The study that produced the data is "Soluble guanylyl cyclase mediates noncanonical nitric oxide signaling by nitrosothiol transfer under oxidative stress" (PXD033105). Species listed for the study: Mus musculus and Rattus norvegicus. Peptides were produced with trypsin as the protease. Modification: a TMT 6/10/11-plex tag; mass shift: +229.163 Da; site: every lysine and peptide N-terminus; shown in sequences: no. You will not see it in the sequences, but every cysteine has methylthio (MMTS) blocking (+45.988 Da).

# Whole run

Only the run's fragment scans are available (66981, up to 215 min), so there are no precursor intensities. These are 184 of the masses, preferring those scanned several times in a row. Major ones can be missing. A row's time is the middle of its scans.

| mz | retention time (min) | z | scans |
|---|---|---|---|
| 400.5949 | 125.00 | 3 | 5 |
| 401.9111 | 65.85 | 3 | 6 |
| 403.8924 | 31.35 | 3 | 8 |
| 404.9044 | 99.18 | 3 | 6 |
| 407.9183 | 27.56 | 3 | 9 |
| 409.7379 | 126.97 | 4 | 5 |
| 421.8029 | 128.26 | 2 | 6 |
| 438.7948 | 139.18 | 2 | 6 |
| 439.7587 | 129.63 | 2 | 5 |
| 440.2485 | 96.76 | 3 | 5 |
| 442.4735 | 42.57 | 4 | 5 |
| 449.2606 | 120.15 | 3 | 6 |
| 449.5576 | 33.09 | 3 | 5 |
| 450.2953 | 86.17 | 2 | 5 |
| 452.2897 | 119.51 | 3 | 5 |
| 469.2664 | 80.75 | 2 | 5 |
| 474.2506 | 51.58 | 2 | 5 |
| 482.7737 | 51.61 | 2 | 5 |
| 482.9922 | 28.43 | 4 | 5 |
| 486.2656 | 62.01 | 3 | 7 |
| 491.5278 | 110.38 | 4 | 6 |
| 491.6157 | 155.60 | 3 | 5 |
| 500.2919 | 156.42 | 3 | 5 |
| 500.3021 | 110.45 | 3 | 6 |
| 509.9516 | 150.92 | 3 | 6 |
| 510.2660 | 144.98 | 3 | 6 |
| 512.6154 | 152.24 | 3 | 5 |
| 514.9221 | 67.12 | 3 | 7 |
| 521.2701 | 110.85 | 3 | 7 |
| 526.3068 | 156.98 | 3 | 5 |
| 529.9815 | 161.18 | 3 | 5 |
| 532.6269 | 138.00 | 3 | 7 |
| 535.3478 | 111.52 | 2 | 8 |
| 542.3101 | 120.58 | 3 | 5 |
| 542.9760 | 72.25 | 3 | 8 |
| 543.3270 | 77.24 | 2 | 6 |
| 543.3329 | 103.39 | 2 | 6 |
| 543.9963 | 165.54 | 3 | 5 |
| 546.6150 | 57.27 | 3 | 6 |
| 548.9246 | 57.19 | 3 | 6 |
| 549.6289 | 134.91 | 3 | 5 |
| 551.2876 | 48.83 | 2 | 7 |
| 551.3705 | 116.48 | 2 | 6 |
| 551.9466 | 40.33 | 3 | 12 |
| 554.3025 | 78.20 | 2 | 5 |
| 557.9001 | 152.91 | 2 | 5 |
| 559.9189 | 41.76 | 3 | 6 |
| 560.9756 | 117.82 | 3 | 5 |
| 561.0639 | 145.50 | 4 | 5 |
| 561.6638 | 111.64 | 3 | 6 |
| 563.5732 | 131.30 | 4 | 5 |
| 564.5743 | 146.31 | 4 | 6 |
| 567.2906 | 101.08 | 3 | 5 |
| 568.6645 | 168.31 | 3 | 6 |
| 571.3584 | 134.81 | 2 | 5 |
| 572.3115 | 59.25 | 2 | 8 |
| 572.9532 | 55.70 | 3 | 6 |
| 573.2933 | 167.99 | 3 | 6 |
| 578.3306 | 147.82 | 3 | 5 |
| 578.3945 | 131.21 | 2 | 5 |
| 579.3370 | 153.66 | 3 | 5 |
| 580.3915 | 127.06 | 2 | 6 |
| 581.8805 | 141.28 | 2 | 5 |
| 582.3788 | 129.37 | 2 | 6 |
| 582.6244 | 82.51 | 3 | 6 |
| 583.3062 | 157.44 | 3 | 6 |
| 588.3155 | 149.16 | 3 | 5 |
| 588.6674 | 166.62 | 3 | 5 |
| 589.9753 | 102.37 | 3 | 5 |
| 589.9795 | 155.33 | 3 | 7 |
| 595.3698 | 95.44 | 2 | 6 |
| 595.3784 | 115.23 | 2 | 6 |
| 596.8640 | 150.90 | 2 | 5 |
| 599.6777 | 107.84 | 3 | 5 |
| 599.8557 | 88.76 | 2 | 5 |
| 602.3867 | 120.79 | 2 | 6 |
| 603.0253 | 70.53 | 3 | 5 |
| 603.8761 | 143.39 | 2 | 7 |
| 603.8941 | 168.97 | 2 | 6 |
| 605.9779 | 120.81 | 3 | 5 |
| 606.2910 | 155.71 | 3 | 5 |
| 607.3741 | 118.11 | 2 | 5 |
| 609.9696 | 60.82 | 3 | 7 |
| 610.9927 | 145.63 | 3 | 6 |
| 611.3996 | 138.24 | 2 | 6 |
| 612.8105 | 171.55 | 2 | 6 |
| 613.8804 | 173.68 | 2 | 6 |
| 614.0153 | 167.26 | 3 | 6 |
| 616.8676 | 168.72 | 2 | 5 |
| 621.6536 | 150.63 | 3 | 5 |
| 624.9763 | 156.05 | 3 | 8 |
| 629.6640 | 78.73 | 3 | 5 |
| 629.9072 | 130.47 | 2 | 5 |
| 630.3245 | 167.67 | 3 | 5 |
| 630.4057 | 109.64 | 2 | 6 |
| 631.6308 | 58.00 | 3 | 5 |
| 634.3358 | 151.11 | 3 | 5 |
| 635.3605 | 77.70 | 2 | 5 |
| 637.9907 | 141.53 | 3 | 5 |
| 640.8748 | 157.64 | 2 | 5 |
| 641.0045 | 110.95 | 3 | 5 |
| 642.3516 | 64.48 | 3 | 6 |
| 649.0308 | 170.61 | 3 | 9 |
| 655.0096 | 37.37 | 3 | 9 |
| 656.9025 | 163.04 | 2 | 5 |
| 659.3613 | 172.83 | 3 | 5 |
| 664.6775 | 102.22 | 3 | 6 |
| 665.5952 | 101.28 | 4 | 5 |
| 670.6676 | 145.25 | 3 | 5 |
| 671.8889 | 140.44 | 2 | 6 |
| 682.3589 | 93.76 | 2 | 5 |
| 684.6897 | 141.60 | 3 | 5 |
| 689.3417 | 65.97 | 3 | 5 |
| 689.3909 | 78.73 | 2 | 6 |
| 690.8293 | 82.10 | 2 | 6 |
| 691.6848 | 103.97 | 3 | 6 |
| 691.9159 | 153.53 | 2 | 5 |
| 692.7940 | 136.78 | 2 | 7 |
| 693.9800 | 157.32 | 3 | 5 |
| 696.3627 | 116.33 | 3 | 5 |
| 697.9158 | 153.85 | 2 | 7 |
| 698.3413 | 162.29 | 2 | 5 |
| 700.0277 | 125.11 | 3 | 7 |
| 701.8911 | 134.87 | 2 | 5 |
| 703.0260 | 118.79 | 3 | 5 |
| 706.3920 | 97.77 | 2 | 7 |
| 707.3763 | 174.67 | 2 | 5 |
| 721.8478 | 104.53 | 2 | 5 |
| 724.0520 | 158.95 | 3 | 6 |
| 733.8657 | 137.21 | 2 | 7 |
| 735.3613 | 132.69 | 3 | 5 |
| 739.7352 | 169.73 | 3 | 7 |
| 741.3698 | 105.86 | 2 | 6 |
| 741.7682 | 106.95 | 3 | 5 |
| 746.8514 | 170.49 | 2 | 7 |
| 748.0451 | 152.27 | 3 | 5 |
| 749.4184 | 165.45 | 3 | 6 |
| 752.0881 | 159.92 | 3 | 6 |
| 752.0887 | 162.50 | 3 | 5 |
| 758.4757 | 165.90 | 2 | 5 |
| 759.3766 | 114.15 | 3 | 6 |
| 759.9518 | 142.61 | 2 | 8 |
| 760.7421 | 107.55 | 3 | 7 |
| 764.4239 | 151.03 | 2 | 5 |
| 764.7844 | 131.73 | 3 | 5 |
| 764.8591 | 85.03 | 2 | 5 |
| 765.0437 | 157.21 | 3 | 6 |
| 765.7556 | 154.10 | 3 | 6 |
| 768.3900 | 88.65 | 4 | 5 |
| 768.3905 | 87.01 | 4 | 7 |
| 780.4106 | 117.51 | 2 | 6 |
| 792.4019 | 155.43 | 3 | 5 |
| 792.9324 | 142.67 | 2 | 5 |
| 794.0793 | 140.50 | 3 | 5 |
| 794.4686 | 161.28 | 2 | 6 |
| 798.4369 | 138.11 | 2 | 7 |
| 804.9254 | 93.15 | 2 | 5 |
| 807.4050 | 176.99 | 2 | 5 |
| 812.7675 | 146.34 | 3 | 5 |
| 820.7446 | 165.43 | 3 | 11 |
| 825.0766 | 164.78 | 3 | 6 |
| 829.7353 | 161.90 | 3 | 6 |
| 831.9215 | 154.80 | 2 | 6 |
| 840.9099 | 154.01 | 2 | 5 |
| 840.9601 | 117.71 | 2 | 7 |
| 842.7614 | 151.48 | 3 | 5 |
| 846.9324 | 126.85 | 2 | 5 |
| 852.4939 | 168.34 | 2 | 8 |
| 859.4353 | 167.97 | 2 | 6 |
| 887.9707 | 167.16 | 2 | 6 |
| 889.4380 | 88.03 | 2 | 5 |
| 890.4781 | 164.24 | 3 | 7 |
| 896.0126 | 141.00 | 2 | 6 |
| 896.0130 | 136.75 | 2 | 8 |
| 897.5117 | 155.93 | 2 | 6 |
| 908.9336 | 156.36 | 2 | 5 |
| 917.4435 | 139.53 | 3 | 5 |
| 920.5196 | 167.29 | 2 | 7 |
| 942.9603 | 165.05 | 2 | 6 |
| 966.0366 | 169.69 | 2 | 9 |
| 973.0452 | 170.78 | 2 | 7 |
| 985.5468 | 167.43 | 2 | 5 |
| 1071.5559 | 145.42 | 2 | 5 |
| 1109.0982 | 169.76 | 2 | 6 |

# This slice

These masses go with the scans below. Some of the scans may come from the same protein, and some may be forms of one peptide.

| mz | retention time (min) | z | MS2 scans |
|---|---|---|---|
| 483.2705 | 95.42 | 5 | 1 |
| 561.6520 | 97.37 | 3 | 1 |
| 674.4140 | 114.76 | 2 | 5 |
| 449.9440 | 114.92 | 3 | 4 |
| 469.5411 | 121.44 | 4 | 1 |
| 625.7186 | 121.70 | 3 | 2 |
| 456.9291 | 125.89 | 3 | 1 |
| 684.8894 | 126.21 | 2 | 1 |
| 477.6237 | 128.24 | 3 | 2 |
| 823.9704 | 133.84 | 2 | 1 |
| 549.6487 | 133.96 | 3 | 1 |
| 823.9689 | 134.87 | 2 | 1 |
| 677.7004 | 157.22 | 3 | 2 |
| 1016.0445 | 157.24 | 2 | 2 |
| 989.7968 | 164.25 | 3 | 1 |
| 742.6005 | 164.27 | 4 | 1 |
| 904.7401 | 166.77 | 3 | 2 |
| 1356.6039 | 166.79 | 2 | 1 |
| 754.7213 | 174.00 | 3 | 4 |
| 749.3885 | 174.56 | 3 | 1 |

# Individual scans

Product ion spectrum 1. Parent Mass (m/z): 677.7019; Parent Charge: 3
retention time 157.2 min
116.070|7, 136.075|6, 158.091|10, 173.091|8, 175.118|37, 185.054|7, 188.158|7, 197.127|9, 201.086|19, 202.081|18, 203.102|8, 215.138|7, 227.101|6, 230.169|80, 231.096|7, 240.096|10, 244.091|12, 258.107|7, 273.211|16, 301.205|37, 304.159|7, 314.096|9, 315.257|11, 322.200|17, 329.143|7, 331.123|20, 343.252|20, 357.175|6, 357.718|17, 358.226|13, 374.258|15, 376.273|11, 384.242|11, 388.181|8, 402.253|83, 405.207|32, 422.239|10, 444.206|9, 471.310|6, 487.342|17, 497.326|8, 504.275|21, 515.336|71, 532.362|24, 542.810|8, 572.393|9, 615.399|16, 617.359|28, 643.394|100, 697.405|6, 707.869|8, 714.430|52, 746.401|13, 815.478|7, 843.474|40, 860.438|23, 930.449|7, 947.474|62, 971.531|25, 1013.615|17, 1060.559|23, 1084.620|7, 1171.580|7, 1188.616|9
Labelled peaks:
m/z 175.118: y1+
m/z 304.159: y2+
m/z 405.207: y3+
m/z 504.275: y4+
m/z 617.359: y5+
m/z 746.401: y6+
m/z 860.438: y7+
m/z 947.474: y8+
m/z 1060.559: y9+
m/z 1188.616: y10+
m/z 301.205: b1+
m/z 402.253: b2+
m/z 515.336: b3+
m/z 643.394: b4+
m/z 714.430: b5+
m/z 843.474: b6+
m/z 971.531: b7+
m/z 1084.620: b8+
m/z 158.091: y1-NH3+
m/z 388.181: y3-NH3+
m/z 930.449: y8-NH3+
m/z 1171.580: y10-NH3+
m/z 384.242: b2-H2O+
m/z 497.326: b3-H2O+
m/z 697.405: b5-NH3+
m/z 273.211: a1+
m/z 374.258: a2+
m/z 487.342: a3+
m/z 615.399: a4+
m/z 815.478: a6+
m/z 173.091: internal AE-CO
m/z 197.127: internal TL-H2O
m/z 201.086: internal AE
m/z 202.081: internal SN
m/z 203.102: internal TE-CO
m/z 215.138: internal TL
m/z 231.096: internal TE
m/z 240.096: internal EQ-H2O
m/z 244.091: internal NE
m/z 258.107: internal EQ
m/z 329.143: internal QAE
m/z 331.123: internal SNE
m/z 357.175: internal NEL
m/z 444.206: internal LSNE
m/z 230.169: intact tag
Top hit: ATLQAEQLSNELVTER - 99%

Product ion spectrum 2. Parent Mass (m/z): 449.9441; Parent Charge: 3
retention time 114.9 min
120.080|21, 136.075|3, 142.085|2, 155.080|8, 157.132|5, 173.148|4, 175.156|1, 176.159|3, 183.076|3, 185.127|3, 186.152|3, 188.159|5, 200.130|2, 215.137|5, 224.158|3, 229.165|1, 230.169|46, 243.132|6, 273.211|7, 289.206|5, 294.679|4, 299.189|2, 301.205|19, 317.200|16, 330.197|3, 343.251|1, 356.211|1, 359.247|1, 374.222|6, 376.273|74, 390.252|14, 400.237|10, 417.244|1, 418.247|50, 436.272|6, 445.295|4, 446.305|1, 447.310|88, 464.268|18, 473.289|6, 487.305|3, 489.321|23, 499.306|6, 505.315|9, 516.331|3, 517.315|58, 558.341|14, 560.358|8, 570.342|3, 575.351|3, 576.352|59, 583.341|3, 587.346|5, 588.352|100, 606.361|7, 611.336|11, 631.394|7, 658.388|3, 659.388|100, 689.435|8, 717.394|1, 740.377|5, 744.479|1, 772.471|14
Labelled peaks:
m/z 376.273: y1+
m/z 447.310: y2+
m/z 224.158: y2++
m/z 576.352: y3+
m/z 689.435: y4+
m/z 317.200: b1+
m/z 418.247: b2+
m/z 517.315: b3+
m/z 588.352: b4+
m/z 659.388: b5+
m/z 772.471: b6+
m/z 359.247: y1-NH3+
m/z 558.341: y3-H2O+
m/z 400.237: b2-H2O+
m/z 499.306: b3-H2O+
m/z 570.342: b4-H2O+
m/z 289.206: a1+
m/z 390.252: a2+
m/z 489.321: a3+
m/z 560.358: a4+
m/z 631.394: a5+
m/z 744.479: a6+
m/z 157.132: internal AL-CO
m/z 185.127: internal AL
m/z 215.137: internal LE-CO
m/z 243.132: internal LE
m/z 230.169: intact tag
Top hit: STVAALEAK - 99%

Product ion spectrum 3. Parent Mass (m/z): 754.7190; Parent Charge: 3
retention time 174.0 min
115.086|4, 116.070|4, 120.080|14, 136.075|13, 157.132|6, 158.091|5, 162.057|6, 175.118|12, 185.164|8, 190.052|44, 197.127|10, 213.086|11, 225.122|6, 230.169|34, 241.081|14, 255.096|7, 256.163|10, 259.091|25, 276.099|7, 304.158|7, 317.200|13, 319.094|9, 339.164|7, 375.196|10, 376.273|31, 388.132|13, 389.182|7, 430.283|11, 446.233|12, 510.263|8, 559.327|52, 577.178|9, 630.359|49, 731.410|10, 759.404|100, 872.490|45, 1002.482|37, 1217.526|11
Labelled peaks:
m/z 175.118: y1+
m/z 304.158: y2+
m/z 375.196: y3+
m/z 446.233: y4+
m/z 1002.482: y9+
m/z 317.200: b1+
m/z 430.283: b2+
m/z 559.327: b3+
m/z 630.359: b4+
m/z 759.404: b5+
m/z 872.490: b6+
m/z 158.091: y1-NH3+
m/z 731.410: a5+
m/z 256.163: internal LAA
m/z 276.099: internal M[+15.9949]Q
m/z 389.182: internal LM[+15.9949]Q
m/z 230.169: intact tag
Top hit: SLEAELM[+15.9949]QLQEDLAAAER - 99%

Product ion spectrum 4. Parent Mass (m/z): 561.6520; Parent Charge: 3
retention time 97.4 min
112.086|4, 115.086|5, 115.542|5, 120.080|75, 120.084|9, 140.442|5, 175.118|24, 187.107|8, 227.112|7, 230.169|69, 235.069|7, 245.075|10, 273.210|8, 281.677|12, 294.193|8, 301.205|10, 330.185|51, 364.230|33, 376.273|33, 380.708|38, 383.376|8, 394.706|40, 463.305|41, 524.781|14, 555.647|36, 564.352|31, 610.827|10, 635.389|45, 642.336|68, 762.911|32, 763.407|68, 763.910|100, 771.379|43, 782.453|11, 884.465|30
Labelled peaks:
m/z 376.273: y1+
m/z 463.305: y2+
m/z 564.352: y3+
m/z 635.389: y4+
m/z 782.453: y5+
m/z 301.205: b1+
m/z 330.185: b4++
m/z 394.706: b5++
m/z 524.781: b7++
m/z 610.827: b9++
m/z 642.336: b4-NH3+
m/z 771.379: b5-NH3+
m/z 884.465: b6-NH3+
m/z 273.210: a1+
m/z 555.647: p-H2O+++
m/z 245.075: internal DE
m/z 112.086: immonium R-NH3
m/z 120.080: immonium F
m/z 230.169: intact tag
Top hit: ASRDEIFATSK - 99%

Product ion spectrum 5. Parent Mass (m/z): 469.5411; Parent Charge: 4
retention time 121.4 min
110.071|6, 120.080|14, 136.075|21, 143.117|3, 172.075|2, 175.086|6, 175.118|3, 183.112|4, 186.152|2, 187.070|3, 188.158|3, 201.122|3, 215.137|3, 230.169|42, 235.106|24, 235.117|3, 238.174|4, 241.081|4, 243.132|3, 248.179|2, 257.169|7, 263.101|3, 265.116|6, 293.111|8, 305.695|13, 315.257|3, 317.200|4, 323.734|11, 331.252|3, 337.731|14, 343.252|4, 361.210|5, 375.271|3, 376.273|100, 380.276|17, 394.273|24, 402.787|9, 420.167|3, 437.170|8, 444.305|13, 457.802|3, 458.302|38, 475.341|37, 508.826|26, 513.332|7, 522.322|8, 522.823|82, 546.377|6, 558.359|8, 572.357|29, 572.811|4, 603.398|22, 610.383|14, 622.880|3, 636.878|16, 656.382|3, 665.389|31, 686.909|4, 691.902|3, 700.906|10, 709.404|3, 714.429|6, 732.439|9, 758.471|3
Labelled peaks:
m/z 376.273: y1+
m/z 475.341: y2+
m/z 238.174: y2++
m/z 546.377: y3+
m/z 603.398: y4+
m/z 732.439: y5+
m/z 317.200: b1+
m/z 337.731: b2++
m/z 394.273: b3++
m/z 458.302: b4++
m/z 522.823: b5++
m/z 572.357: b6++
m/z 636.878: b7++
m/z 665.389: b8++
m/z 700.906: b9++
m/z 714.429: y5-H2O+
m/z 656.382: b8-H2O++
m/z 691.902: b9-H2O++
m/z 187.070: internal EG
m/z 230.169: intact tag
Top hit: SKLQEVEGAVK - 99%

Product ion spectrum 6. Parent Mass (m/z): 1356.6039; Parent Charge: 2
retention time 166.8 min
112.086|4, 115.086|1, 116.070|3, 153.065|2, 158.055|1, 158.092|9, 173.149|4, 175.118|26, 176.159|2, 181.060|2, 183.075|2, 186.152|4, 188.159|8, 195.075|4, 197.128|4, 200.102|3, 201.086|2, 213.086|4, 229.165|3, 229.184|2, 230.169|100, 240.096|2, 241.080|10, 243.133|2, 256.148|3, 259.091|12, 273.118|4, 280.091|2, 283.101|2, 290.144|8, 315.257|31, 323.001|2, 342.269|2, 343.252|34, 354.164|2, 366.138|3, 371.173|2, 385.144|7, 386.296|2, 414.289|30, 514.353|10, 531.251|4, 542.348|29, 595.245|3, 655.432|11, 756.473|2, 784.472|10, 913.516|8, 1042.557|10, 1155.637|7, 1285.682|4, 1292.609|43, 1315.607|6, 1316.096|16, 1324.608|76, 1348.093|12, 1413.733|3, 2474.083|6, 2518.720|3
Labelled peaks:
m/z 175.118: y1+
m/z 290.144: y2+
m/z 595.245: y5+
m/z 343.252: b1+
m/z 414.289: b2+
m/z 542.348: b3+
m/z 655.432: b4+
m/z 784.472: b5+
m/z 913.516: b6+
m/z 1042.557: b7+
m/z 1155.637: b8+
m/z 1413.733: b10+
m/z 158.092: y1-NH3+
m/z 273.118: y2-NH3+
m/z 531.251: y5-CH4SO+
m/z 2474.083: b20-CH4SO+
m/z 315.257: a1+
m/z 386.296: a2+
m/z 514.353: a3+
m/z 756.473: a5+
m/z 1324.608: p-CH4SO++
m/z 1348.093: p-NH3++
m/z 183.075: internal EA-H2O
m/z 200.102: internal AQ
m/z 201.086: internal EA
m/z 241.080: internal EE-H2O
m/z 243.133: internal LE
m/z 259.091: internal EE
m/z 112.086: immonium R-NH3
m/z 230.169: intact tag
Top hit: IAQLEEELEEEQGNM[+15.9949]EAM[+15.9949]SDR - 99%

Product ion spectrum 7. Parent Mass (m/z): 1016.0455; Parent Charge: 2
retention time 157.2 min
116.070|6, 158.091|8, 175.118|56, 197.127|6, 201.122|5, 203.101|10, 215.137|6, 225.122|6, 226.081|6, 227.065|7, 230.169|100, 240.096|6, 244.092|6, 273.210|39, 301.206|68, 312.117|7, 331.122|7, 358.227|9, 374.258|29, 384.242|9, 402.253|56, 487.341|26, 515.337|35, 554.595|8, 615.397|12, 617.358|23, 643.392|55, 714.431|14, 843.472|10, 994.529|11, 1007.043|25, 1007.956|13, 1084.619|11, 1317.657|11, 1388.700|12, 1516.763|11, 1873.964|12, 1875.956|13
The same neutral mass as scan 1, at another charge and at about the same time. Recurring here: scan 1's b2+, b3+, b4+, b5+, b6+, b8+, y1+ and y5+.
Labelled peaks:
m/z 175.118: y1+
m/z 617.358: y5+
m/z 1317.657: y11+
m/z 1388.700: y12+
m/z 1516.763: y13+
m/z 301.206: b1+
m/z 402.253: b2+
m/z 515.337: b3+
m/z 643.392: b4+
m/z 714.431: b5+
m/z 843.472: b6+
m/z 1084.619: b8+
m/z 158.091: y1-NH3+
m/z 384.242: b2-H2O+
m/z 273.210: a1+
m/z 374.258: a2+
m/z 487.341: a3+
m/z 615.397: a4+
m/z 1007.043: p-H2O++
m/z 197.127: internal TL-H2O
m/z 201.122: internal LS
m/z 215.137: internal TL
m/z 226.081: internal NE-H2O
m/z 244.092: internal NE
m/z 331.122: internal SNE
m/z 230.169: intact tag
Top hit: ATLQAEQLSNELVTER - 99%

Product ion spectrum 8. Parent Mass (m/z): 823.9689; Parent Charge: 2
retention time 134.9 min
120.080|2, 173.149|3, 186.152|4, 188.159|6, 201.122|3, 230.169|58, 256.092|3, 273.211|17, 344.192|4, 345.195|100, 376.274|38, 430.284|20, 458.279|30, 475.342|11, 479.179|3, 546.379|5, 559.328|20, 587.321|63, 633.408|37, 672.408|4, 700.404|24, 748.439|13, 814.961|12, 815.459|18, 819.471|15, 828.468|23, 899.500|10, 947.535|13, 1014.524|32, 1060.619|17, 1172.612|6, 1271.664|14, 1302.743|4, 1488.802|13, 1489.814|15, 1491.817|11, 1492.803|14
Labelled peaks:
m/z 376.274: y1+
m/z 475.342: y2+
m/z 546.379: y3+
m/z 633.408: y4+
m/z 748.439: y5+
m/z 819.471: y6+
m/z 947.535: y7+
m/z 1060.619: y8+
m/z 1302.743: y10+
m/z 345.195: b1+
m/z 458.279: b2+
m/z 587.321: b3+
m/z 700.404: b4+
m/z 828.468: b5+
m/z 899.500: b6+
m/z 1014.524: b7+
m/z 1271.664: b10+
m/z 430.284: a2+
m/z 559.328: a3+
m/z 672.408: a4+
m/z 814.961: p-H2O++
m/z 815.459: p-NH3++
m/z 230.169: intact tag
Top hit: DLELQADSAVK - 99%

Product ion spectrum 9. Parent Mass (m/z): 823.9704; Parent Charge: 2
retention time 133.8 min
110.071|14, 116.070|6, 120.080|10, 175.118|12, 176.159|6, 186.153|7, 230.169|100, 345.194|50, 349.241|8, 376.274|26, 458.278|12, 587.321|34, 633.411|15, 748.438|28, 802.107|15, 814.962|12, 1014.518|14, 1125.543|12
Same precursor as scan 8. Recurring here: scan 8's b1+, b2+, b3+, b7+, y1+, y4+ and y5+.
Labelled peaks:
m/z 376.274: y1+
m/z 633.411: y4+
m/z 748.438: y5+
m/z 345.194: b1+
m/z 458.278: b2+
m/z 587.321: b3+
m/z 1014.518: b7+
m/z 814.962: p-H2O++
m/z 230.169: intact tag
Top hit: DLELQADSAVK - 99%

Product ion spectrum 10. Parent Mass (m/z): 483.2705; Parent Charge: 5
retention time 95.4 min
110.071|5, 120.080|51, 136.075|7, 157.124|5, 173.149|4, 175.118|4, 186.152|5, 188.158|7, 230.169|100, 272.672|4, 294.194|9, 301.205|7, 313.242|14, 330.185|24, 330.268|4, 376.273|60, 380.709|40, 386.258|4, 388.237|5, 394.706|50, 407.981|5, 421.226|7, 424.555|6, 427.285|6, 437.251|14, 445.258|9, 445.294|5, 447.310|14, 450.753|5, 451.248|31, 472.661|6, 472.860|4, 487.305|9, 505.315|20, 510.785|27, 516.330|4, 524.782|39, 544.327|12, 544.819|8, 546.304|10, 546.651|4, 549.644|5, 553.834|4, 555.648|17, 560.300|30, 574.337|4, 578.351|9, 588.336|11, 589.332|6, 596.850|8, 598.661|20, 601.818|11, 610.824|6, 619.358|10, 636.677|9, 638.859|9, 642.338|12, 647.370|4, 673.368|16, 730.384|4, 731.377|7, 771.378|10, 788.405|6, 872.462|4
Compared with scan 4, the neutral mass is about 729.38 Da heavier. Recurring here: scan 4's b1+, b4++, b5++, b7++, b9++ and y1+.
Labelled peaks:
m/z 376.273: y1+
m/z 505.315: y2+
m/z 619.358: y3+
m/z 596.850: y6++
m/z 647.370: y7++
m/z 301.205: b1+
m/z 388.237: b2+
m/z 272.672: b3++
m/z 330.185: b4++
m/z 788.405: b5+
m/z 394.706: b5++
m/z 451.248: b6++
m/z 524.782: b7++
m/z 560.300: b8++
m/z 610.824: b9++
m/z 555.648: b11+++
m/z 598.661: b12+++
m/z 636.677: b13+++
m/z 487.305: y2-H2O+
m/z 730.384: y4-H2O+
m/z 731.377: y4-NH3+
m/z 544.327: y5-H2O++
m/z 544.819: y5-NH3++
m/z 588.336: y6-NH3++
m/z 638.859: y7-NH3++
m/z 642.338: b4-NH3+
m/z 771.378: b5-NH3+
m/z 601.818: b9-H2O++
m/z 427.285: internal SK-H2O
m/z 445.294: internal SK
m/z 574.337: internal SKE
m/z 120.080: immonium F
m/z 230.169: intact tag
Top hit: ASRDEIFATSKENEK - 99%

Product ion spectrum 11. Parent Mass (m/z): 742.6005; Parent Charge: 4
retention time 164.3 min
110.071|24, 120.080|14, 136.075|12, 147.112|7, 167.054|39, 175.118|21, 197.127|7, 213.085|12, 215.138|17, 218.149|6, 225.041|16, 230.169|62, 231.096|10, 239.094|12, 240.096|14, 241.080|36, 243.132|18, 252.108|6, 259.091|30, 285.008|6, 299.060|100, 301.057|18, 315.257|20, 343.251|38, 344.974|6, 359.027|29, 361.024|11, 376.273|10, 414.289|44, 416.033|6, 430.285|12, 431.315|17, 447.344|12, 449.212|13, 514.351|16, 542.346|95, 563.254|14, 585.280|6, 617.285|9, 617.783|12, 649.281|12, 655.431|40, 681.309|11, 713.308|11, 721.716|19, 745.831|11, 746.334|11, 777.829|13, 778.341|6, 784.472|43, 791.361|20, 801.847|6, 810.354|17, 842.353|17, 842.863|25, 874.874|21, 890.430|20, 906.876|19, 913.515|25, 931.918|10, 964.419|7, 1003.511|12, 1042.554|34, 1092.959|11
Against scan 6, the neutral mass is about 255.18 Da heavier. Shared peaks include scan 6's b1+, b2+, b3+, b4+, b5+, b6+, b7+ and y1+.
Labelled peaks:
m/z 175.118: y1+
m/z 430.285: y3+
m/z 649.281: y11++
m/z 713.308: y12++
m/z 777.829: y13++
m/z 842.353: y14++
m/z 906.876: y15++
m/z 343.251: b1+
m/z 414.289: b2+
m/z 542.346: b3+
m/z 655.431: b4+
m/z 784.472: b5+
m/z 913.515: b6+
m/z 1042.554: b7+
m/z 617.285: y11-CH4SO++
m/z 681.309: y12-CH4SO++
m/z 745.831: y13-CH4SO++
m/z 810.354: y14-CH4SO++
m/z 874.874: y15-CH4SO++
m/z 315.257: a1+
m/z 514.351: a3+
m/z 230.169: intact tag
m/z 617.783: y11-CH4SO++ iso1
m/z 746.334: y13-CH4SO++ iso1
Top hit: IAQLEEELEEEQGNM[+15.9949]EAM[+15.9949]SDRVR - 99%

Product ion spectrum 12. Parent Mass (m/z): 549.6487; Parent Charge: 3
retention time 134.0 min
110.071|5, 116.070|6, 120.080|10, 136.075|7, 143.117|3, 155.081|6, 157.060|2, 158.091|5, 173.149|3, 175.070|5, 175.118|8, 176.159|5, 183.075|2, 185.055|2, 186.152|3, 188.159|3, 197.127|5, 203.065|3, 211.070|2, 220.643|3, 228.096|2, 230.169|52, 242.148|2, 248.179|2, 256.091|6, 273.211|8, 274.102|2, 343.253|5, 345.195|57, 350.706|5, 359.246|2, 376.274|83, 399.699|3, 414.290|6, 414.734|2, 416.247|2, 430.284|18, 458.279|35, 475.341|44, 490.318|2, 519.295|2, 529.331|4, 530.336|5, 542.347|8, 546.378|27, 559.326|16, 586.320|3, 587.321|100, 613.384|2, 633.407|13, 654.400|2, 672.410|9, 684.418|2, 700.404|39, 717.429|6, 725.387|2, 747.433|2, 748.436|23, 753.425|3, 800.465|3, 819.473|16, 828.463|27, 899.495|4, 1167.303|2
The same neutral mass as scan 8, in a different charge state. The peaks in common include that scan's b5+, b6+, y1+, y2+, y3+, y4+, y5+ and y6+.
Labelled peaks:
m/z 376.274: y1+
m/z 475.341: y2+
m/z 546.378: y3+
m/z 633.407: y4+
m/z 748.436: y5+
m/z 819.473: y6+
m/z 345.195: b1+
m/z 458.279: b2+
m/z 587.321: b3+
m/z 700.404: b4+
m/z 828.463: b5+
m/z 899.495: b6+
m/z 359.246: y1-NH3+
m/z 586.320: y9-H2O++
m/z 430.284: a2+
m/z 559.326: a3+
m/z 672.410: a4+
m/z 800.465: a5+
m/z 175.070: internal DS-CO
m/z 185.055: internal DS-H2O
m/z 203.065: internal DS
m/z 242.148: internal LQ
m/z 256.091: internal ADS-H2O
m/z 274.102: internal ADS
m/z 230.169: intact tag
Top hit: DLELQADSAVK - 99%

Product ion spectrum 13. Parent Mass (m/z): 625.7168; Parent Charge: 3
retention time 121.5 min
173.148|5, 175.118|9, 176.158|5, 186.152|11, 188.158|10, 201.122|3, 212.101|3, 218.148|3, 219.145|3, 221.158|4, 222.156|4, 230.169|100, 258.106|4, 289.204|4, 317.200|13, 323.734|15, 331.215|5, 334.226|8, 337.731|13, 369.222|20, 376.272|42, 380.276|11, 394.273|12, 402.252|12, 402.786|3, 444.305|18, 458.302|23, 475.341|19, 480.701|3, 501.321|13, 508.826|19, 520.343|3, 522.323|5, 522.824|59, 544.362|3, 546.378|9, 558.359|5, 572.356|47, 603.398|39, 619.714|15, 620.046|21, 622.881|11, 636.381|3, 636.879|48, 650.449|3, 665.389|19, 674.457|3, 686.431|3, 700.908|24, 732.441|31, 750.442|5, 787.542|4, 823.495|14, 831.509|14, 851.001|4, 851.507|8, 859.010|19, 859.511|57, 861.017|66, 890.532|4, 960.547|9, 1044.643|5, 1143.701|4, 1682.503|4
Same neutral mass as scan 5, in a different charge state and at about the same time. The peaks in common include scan 5's b7++, b8++, b9++, y1+, y2+, y3+, y4+ and y5+.
Labelled peaks:
m/z 376.272: y1+
m/z 475.341: y2+
m/z 546.378: y3+
m/z 603.398: y4+
m/z 732.441: y5+
m/z 831.509: y6+
m/z 960.547: y7+
m/z 317.200: b1+
m/z 674.457: b2+
m/z 337.731: b2++
m/z 787.542: b3+
m/z 394.273: b3++
m/z 458.302: b4++
m/z 1044.643: b5+
m/z 522.824: b5++
m/z 1143.701: b6+
m/z 572.356: b6++
m/z 636.879: b7++
m/z 665.389: b8++
m/z 700.908: b9++
m/z 750.442: b10++
m/z 289.204: a1+
m/z 619.714: p-H2O+++
m/z 620.046: p-NH3+++
m/z 258.106: internal QE
m/z 230.169: intact tag
Top hit: SKLQEVEGAVK - 99%

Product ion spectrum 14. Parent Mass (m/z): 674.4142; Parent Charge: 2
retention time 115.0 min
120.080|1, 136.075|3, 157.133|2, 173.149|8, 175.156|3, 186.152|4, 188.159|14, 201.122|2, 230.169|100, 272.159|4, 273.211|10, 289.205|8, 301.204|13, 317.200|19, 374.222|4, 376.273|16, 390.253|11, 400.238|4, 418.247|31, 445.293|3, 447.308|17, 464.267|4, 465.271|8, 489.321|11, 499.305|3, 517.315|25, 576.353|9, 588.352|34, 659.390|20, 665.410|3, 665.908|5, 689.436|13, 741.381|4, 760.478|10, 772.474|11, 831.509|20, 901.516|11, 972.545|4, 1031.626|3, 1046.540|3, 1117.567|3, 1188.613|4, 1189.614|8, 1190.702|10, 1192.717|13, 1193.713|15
The same neutral mass as scan 2, at another charge and at about the same time. Shared peaks include scan 2's b3+, b4+, b5+, b6+, y1+, y2+, y3+ and y4+.
Labelled peaks:
m/z 376.273: y1+
m/z 447.308: y2+
m/z 576.353: y3+
m/z 689.436: y4+
m/z 760.478: y5+
m/z 831.509: y6+
m/z 1031.626: y8+
m/z 317.200: b1+
m/z 418.247: b2+
m/z 517.315: b3+
m/z 588.352: b4+
m/z 659.390: b5+
m/z 772.474: b6+
m/z 901.516: b7+
m/z 972.545: b8+
m/z 400.238: b2-H2O+
m/z 499.305: b3-H2O+
m/z 289.205: a1+
m/z 390.253: a2+
m/z 489.321: a3+
m/z 665.410: p-H2O++
m/z 201.122: internal TV
m/z 272.159: internal TVA
m/z 230.169: intact tag
m/z 665.908: p-H2O++ iso1
Top hit: STVAALEAK - 99%

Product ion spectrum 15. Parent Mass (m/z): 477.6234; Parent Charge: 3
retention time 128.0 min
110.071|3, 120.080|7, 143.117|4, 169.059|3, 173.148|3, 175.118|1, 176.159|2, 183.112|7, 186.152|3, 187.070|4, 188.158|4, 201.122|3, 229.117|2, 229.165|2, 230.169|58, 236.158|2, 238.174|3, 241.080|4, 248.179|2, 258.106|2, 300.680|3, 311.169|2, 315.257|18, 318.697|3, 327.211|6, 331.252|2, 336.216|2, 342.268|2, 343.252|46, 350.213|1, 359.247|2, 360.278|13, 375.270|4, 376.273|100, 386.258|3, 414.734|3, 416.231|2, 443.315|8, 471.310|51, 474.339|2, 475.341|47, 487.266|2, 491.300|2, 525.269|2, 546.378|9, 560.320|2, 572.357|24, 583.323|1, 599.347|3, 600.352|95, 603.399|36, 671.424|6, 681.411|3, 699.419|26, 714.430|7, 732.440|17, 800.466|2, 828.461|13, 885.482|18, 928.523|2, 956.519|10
Against scan 13, the neutral mass is about 444.28 Da lighter. Recurring here: scan 13's y1+, y2+, y3+, y4+ and y5+. Shifted by that mass: that scan's b3+ to 343.252 (b1+ here), b5+ to 600.352 (b3+ here), b6+ to 699.419 (b4+ here).
Labelled peaks:
m/z 376.273: y1+
m/z 475.341: y2+
m/z 238.174: y2++
m/z 546.378: y3+
m/z 603.399: y4+
m/z 732.440: y5+
m/z 343.252: b1+
m/z 471.310: b2+
m/z 600.352: b3+
m/z 699.419: b4+
m/z 828.461: b5+
m/z 885.482: b6+
m/z 956.519: b7+
m/z 359.247: y1-NH3+
m/z 714.430: y5-H2O+
m/z 583.323: b3-NH3+
m/z 681.411: b4-H2O+
m/z 315.257: a1+
m/z 443.315: a2+
m/z 572.357: a3+
m/z 671.424: a4+
m/z 800.466: a5+
m/z 928.523: a7+
m/z 169.059: internal EG-H2O
m/z 187.070: internal EG
m/z 201.122: internal EV-CO
m/z 229.117: internal EV
m/z 258.106: internal QE
m/z 230.169: intact tag
Top hit: LQEVEGAVK - 99%

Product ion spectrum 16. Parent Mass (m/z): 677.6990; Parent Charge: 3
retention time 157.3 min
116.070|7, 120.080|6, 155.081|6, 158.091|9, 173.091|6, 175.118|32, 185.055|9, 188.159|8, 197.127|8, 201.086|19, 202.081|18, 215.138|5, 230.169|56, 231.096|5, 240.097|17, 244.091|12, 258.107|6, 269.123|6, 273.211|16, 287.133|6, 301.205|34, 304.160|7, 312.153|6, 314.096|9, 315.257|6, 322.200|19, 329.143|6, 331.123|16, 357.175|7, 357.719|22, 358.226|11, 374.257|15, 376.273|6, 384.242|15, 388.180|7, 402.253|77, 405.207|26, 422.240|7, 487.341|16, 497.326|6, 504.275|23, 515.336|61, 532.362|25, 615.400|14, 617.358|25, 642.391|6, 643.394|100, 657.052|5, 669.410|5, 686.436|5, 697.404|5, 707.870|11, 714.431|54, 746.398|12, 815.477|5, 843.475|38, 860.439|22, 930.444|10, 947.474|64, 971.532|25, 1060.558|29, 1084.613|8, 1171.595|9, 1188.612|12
Same neutral mass as scan 7, in a different charge state and at about the same time. Recurring here: that scan's b2+, b3+, b4+, b5+, b6+, b8+, y1+ and y5+.
Labelled peaks:
m/z 175.118: y1+
m/z 304.160: y2+
m/z 405.207: y3+
m/z 504.275: y4+
m/z 617.358: y5+
m/z 746.398: y6+
m/z 860.439: y7+
m/z 947.474: y8+
m/z 1060.558: y9+
m/z 1188.612: y10+
m/z 301.205: b1+
m/z 402.253: b2+
m/z 515.336: b3+
m/z 643.394: b4+
m/z 714.431: b5+
m/z 843.475: b6+
m/z 971.532: b7+
m/z 1084.613: b8+
m/z 158.091: y1-NH3+
m/z 287.133: y2-NH3+
m/z 388.180: y3-NH3+
m/z 930.444: y8-NH3+
m/z 1171.595: y10-NH3+
m/z 384.242: b2-H2O+
m/z 497.326: b3-H2O+
m/z 697.404: b5-NH3+
m/z 273.211: a1+
m/z 374.257: a2+
m/z 487.341: a3+
m/z 615.400: a4+
m/z 686.436: a5+
m/z 815.477: a6+
m/z 173.091: internal AE-CO
m/z 197.127: internal TL-H2O
m/z 201.086: internal AE
m/z 202.081: internal SN
m/z 215.138: internal TL
m/z 231.096: internal TE
m/z 240.097: internal EQ-H2O
m/z 244.091: internal NE
m/z 258.107: internal EQ
m/z 329.143: internal QAE
m/z 331.123: internal SNE
m/z 357.175: internal NEL
m/z 230.169: intact tag
Top hit: ATLQAEQLSNELVTER - 99%

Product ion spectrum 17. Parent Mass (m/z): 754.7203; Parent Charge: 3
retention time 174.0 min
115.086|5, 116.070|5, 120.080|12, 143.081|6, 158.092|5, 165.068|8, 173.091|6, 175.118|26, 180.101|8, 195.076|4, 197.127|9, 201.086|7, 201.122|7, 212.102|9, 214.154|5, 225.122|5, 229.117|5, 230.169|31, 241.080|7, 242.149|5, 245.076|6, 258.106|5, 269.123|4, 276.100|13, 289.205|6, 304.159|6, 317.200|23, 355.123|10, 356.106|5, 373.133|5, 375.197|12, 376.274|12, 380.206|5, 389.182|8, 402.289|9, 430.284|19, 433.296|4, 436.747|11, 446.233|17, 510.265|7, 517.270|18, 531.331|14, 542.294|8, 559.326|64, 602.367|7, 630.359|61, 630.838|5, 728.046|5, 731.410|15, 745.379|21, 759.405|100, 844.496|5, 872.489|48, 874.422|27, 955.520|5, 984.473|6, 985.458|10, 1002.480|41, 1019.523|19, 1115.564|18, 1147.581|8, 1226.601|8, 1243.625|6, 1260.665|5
The same precursor as scan 3 and at about the same time. The peaks in common include scan 3's b4+, b5+, b6+, y1+, y2+, y3+, y4+ and y9+.
Labelled peaks:
m/z 175.118: y1+
m/z 304.159: y2+
m/z 375.197: y3+
m/z 446.233: y4+
m/z 517.270: y5+
m/z 745.379: y7+
m/z 874.422: y8+
m/z 1002.480: y9+
m/z 1115.564: y10+
m/z 1243.625: y11+
m/z 317.200: b1+
m/z 430.284: b2+
m/z 559.326: b3+
m/z 630.359: b4+
m/z 759.405: b5+
m/z 872.489: b6+
m/z 1019.523: b7+
m/z 1147.581: b8+
m/z 1260.665: b9+
m/z 158.092: y1-NH3+
m/z 984.473: y9-H2O+
m/z 985.458: y9-NH3+
m/z 1226.601: y11-NH3+
m/z 955.520: b7-CH4SO+
m/z 289.205: a1+
m/z 402.289: a2+
m/z 531.331: a3+
m/z 602.367: a4+
m/z 731.410: a5+
m/z 844.496: a6+
m/z 115.086: internal AA-CO
m/z 143.081: internal AA
m/z 173.091: internal EA-CO
m/z 201.086: internal EA
m/z 201.122: internal DL-CO
m/z 214.154: internal QL-CO
m/z 229.117: internal DL
m/z 242.149: internal QL
m/z 245.076: internal ED
m/z 258.106: internal QE
m/z 276.100: internal M[+15.9949]Q
m/z 355.123: internal QED-H2O
m/z 373.133: internal QED
m/z 389.182: internal LM[+15.9949]Q
m/z 230.169: intact tag
Top hit: SLEAELM[+15.9949]QLQEDLAAAER - 99%

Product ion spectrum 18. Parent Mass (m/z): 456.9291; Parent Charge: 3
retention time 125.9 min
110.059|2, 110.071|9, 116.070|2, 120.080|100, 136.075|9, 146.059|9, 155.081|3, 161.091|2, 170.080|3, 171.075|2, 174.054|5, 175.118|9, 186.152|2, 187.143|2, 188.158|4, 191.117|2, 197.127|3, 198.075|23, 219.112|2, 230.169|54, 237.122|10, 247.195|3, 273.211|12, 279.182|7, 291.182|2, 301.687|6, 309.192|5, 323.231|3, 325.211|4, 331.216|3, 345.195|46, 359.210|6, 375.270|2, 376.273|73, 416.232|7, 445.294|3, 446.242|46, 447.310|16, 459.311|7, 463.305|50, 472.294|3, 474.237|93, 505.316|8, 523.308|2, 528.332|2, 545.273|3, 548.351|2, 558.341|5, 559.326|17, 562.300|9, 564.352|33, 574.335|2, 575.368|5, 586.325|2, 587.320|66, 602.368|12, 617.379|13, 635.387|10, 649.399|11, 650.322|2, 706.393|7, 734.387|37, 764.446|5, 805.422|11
Compared with scan 4, this peptide measures about 314.17 Da lighter. The peaks in common include scan 4's y1+, y2+, y3+ and y4+.
Labelled peaks:
m/z 376.273: y1+
m/z 463.305: y2+
m/z 564.352: y3+
m/z 635.387: y4+
m/z 345.195: b1+
m/z 474.237: b2+
m/z 587.320: b3+
m/z 734.387: b4+
m/z 805.422: b5+
m/z 445.294: y2-H2O+
m/z 617.379: y4-H2O+
m/z 309.192: y4-H2O++
m/z 764.446: y5-H2O+
m/z 446.242: a2+
m/z 559.326: a3+
m/z 706.393: a4+
m/z 191.117: internal FA-CO
m/z 219.112: internal FA
m/z 120.080: immonium F
m/z 230.169: intact tag
Top hit: DEIFATSK - 99%

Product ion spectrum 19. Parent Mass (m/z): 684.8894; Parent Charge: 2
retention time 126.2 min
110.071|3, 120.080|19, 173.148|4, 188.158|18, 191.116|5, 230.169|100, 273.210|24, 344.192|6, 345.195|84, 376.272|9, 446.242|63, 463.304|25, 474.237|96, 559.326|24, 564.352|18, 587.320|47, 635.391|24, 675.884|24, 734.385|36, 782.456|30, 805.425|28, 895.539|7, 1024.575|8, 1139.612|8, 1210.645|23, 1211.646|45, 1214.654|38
The same neutral mass as scan 18, at another charge and at about the same time. Recurring here: scan 18's b2+, b3+, b4+, b5+, y1+, y2+, y3+ and y4+.
Labelled peaks:
m/z 376.272: y1+
m/z 463.304: y2+
m/z 564.352: y3+
m/z 635.391: y4+
m/z 782.456: y5+
m/z 895.539: y6+
m/z 1024.575: y7+
m/z 345.195: b1+
m/z 474.237: b2+
m/z 587.320: b3+
m/z 734.385: b4+
m/z 805.425: b5+
m/z 446.242: a2+
m/z 559.326: a3+
m/z 675.884: p-H2O++
m/z 120.080: immonium F
m/z 230.169: intact tag
Top hit: DEIFATSK - 99%

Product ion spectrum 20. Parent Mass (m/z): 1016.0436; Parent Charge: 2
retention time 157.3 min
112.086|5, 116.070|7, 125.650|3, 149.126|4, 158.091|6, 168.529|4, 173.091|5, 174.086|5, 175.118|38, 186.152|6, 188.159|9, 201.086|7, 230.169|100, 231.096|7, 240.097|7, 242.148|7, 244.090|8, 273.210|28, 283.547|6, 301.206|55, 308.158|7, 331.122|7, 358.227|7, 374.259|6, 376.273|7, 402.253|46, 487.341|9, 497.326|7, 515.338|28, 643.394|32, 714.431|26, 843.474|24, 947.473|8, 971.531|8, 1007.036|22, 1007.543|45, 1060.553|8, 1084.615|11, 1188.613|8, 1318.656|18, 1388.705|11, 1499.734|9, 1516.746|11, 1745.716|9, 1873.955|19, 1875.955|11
Same neutral mass as scan 16, at another charge and at about the same time. Shared peaks include that scan's b5+, b6+, b7+, b8+, y1+, y8+, y9+ and y10+.
Labelled peaks:
m/z 175.118: y1+
m/z 947.473: y8+
m/z 1060.553: y9+
m/z 1188.613: y10+
m/z 1388.705: y12+
m/z 1516.746: y13+
m/z 301.206: b1+
m/z 402.253: b2+
m/z 515.338: b3+
m/z 643.394: b4+
m/z 714.431: b5+
m/z 843.474: b6+
m/z 971.531: b7+
m/z 1084.615: b8+
m/z 158.091: y1-NH3+
m/z 1499.734: y13-NH3+
m/z 497.326: b3-H2O+
m/z 273.210: a1+
m/z 374.259: a2+
m/z 487.341: a3+
m/z 1007.036: p-H2O++
m/z 173.091: internal AE-CO
m/z 201.086: internal AE
m/z 231.096: internal TE
m/z 242.148: internal LQ
m/z 244.090: internal NE
m/z 331.122: internal SNE
m/z 112.086: immonium R-NH3
m/z 230.169: intact tag
m/z 1007.543: p-H2O++ iso1
Top hit: ATLQAEQLSNELVTER - 99%

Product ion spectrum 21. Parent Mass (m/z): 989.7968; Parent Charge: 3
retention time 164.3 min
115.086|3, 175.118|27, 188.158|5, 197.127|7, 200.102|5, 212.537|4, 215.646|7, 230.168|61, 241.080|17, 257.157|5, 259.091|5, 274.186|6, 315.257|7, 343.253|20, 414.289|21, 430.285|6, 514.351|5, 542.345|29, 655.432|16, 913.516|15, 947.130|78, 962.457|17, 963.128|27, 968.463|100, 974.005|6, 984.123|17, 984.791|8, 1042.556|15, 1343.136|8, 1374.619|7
Same neutral mass as scan 11, at another charge and at about the same time. Shared peaks include scan 11's b1+, b2+, b3+, b4+, b6+, b7+, y1+ and y3+.
Labelled peaks:
m/z 175.118: y1+
m/z 274.186: y2+
m/z 430.285: y3+
m/z 215.646: y3++
m/z 343.253: b1+
m/z 414.289: b2+
m/z 542.345: b3+
m/z 655.432: b4+
m/z 913.516: b6+
m/z 1042.556: b7+
m/z 257.157: y2-NH3+
m/z 315.257: a1+
m/z 514.351: a3+
m/z 968.463: p-CH4SO+++
m/z 984.123: p-NH3+++
m/z 230.168: intact tag
Top hit: IAQLEEELEEEQGNM[+15.9949]EAM[+15.9949]SDRVR - 90%

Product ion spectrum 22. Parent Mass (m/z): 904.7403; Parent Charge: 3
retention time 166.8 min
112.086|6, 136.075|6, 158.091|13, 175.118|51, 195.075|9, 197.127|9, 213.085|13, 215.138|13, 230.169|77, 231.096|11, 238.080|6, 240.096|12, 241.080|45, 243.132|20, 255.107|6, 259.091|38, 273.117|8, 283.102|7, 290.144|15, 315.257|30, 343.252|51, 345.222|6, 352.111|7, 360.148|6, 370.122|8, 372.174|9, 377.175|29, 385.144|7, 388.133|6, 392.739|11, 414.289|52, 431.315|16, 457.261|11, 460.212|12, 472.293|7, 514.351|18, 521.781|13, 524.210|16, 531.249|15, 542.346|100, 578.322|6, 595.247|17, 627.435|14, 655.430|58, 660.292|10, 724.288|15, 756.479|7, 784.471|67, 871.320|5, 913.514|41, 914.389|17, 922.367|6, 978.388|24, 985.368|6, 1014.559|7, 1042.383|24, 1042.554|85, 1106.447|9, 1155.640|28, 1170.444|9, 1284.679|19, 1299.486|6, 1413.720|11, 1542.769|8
Same neutral mass as scan 6, at another charge and at about the same time. Recurring here: that scan's b5+, b6+, b7+, b8+, b10+, y1+, y2+ and y5+.
Labelled peaks:
m/z 175.118: y1+
m/z 290.144: y2+
m/z 377.175: y3+
m/z 524.210: y4+
m/z 595.247: y5+
m/z 724.288: y6+
m/z 871.320: y7+
m/z 985.368: y8+
m/z 1042.383: y9+
m/z 1170.444: y10+
m/z 1299.486: y11+
m/z 343.252: b1+
m/z 414.289: b2+
m/z 542.346: b3+
m/z 655.430: b4+
m/z 784.471: b5+
m/z 913.514: b6+
m/z 1042.554: b7+
m/z 1155.640: b8+
m/z 1284.679: b9+
m/z 1413.720: b10+
m/z 1542.769: b11+
m/z 158.091: y1-NH3+
m/z 273.117: y2-NH3+
m/z 360.148: y3-NH3+
m/z 460.212: y4-CH4SO+
m/z 531.249: y5-CH4SO+
m/z 660.292: y6-CH4SO+
m/z 978.388: y9-CH4SO+
m/z 1106.447: y10-CH4SO+
m/z 315.257: a1+
m/z 514.351: a3+
m/z 627.435: a4+
m/z 756.479: a5+
m/z 1014.559: a7+
m/z 215.138: internal LE-CO
m/z 231.096: internal EE-CO
m/z 241.080: internal EE-H2O
m/z 243.132: internal LE
m/z 259.091: internal EE
m/z 370.122: internal EEE-H2O
m/z 372.174: internal LEE
m/z 388.133: internal EEE
m/z 112.086: immonium R-NH3
m/z 230.169: intact tag
Top hit: IAQLEEELEEEQGNM[+15.9949]EAM[+15.9949]SDR - 99%

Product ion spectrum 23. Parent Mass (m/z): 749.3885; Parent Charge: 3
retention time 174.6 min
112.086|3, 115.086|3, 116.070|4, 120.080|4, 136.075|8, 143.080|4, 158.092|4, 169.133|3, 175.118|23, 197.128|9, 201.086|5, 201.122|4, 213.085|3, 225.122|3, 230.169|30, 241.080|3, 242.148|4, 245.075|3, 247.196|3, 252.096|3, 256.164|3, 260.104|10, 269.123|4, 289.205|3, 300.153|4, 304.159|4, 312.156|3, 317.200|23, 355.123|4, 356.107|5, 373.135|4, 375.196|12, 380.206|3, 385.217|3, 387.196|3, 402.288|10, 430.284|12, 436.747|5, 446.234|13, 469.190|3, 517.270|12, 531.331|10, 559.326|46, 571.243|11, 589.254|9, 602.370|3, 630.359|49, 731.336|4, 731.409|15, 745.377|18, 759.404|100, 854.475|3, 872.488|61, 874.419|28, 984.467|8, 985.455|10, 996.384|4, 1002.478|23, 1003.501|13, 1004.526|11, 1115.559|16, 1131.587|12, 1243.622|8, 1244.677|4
Relative to scan 3, the neutral mass is about 15.99 Da lighter. The peaks in common include that scan's b4+, b5+, b6+, y1+, y2+, y3+, y4+ and y9+.
Labelled peaks:
m/z 175.118: y1+
m/z 304.159: y2+
m/z 375.196: y3+
m/z 446.234: y4+
m/z 517.270: y5+
m/z 745.377: y7+
m/z 874.419: y8+
m/z 1002.478: y9+
m/z 1115.559: y10+
m/z 1243.622: y11+
m/z 317.200: b1+
m/z 430.284: b2+
m/z 559.326: b3+
m/z 630.359: b4+
m/z 759.404: b5+
m/z 872.488: b6+
m/z 1131.587: b8+
m/z 1244.677: b9+
m/z 158.092: y1-NH3+
m/z 984.467: y9-H2O+
m/z 985.455: y9-NH3+
m/z 854.475: b6-H2O+
m/z 289.205: a1+
m/z 402.288: a2+
m/z 531.331: a3+
m/z 602.370: a4+
m/z 731.409: a5+
m/z 115.086: internal AA-CO
m/z 143.080: internal AA
m/z 201.086: internal EA
m/z 242.148: internal QL
m/z 245.075: internal ED
m/z 256.164: internal LAA
m/z 260.104: internal MQ
m/z 300.153: internal DLA
m/z 355.123: internal QED-H2O
m/z 373.135: internal QED
m/z 112.086: immonium R-NH3
m/z 230.169: intact tag
Top hit: SLEAELMQLQEDLAAAER - 99%

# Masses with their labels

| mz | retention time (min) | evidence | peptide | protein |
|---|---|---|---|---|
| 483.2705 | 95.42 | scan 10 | ASRDEIFATSKENEK | Myh11 |
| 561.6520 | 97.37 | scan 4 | ASRDEIFATSK | Myh11 |
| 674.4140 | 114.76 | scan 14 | STVAALEAK | Myh11 |
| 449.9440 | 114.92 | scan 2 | STVAALEAK | Myh11 |
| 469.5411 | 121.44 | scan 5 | SKLQEVEGAVK | Myh11 |
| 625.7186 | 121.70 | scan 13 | SKLQEVEGAVK | Myh11 |
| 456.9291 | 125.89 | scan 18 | DEIFATSK | Myh11 |
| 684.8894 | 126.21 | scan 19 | DEIFATSK | Myh11 |
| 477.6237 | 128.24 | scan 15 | LQEVEGAVK | Myh11 |
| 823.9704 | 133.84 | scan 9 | DLELQADSAVK | Myh11 |
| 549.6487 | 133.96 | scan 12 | DLELQADSAVK | Myh11 |
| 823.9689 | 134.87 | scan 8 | DLELQADSAVK | Myh11 |
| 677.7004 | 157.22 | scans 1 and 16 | ATLQAEQLSNELVTER | Myh11 |
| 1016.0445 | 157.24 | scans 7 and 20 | ATLQAEQLSNELVTER | Myh11 |
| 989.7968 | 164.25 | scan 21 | IAQLEEELEEEQGNM[+15.9949]EAM[+15.9949]SDRVR | Myh11 |
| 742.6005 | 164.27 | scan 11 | IAQLEEELEEEQGNM[+15.9949]EAM[+15.9949]SDRVR | Myh11 |
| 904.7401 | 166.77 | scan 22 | IAQLEEELEEEQGNM[+15.9949]EAM[+15.9949]SDR | Myh11 |
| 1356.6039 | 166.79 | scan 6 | IAQLEEELEEEQGNM[+15.9949]EAM[+15.9949]SDR | Myh11 |
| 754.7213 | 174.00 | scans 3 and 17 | SLEAELM[+15.9949]QLQEDLAAAER | Myh11 |
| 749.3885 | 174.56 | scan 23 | SLEAELMQLQEDLAAAER | Myh11 |

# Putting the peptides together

- Scans 1, 2, 3, 4, 5, 6, 7, 8, 9, 10, 11, 12, 13, 14, 15, 16, 17, 18, 19, 20, 21, 22 and 23: 11 peptides of Myosin-11 (Fragments) (Myh11, Q63862, Rattus norvegicus). These scans cover residues 983-993, 1021-1035, 1039-1056, 1093-1115, 1117-1132, 1154-1164 and 1169-1177 of its 1327 residues.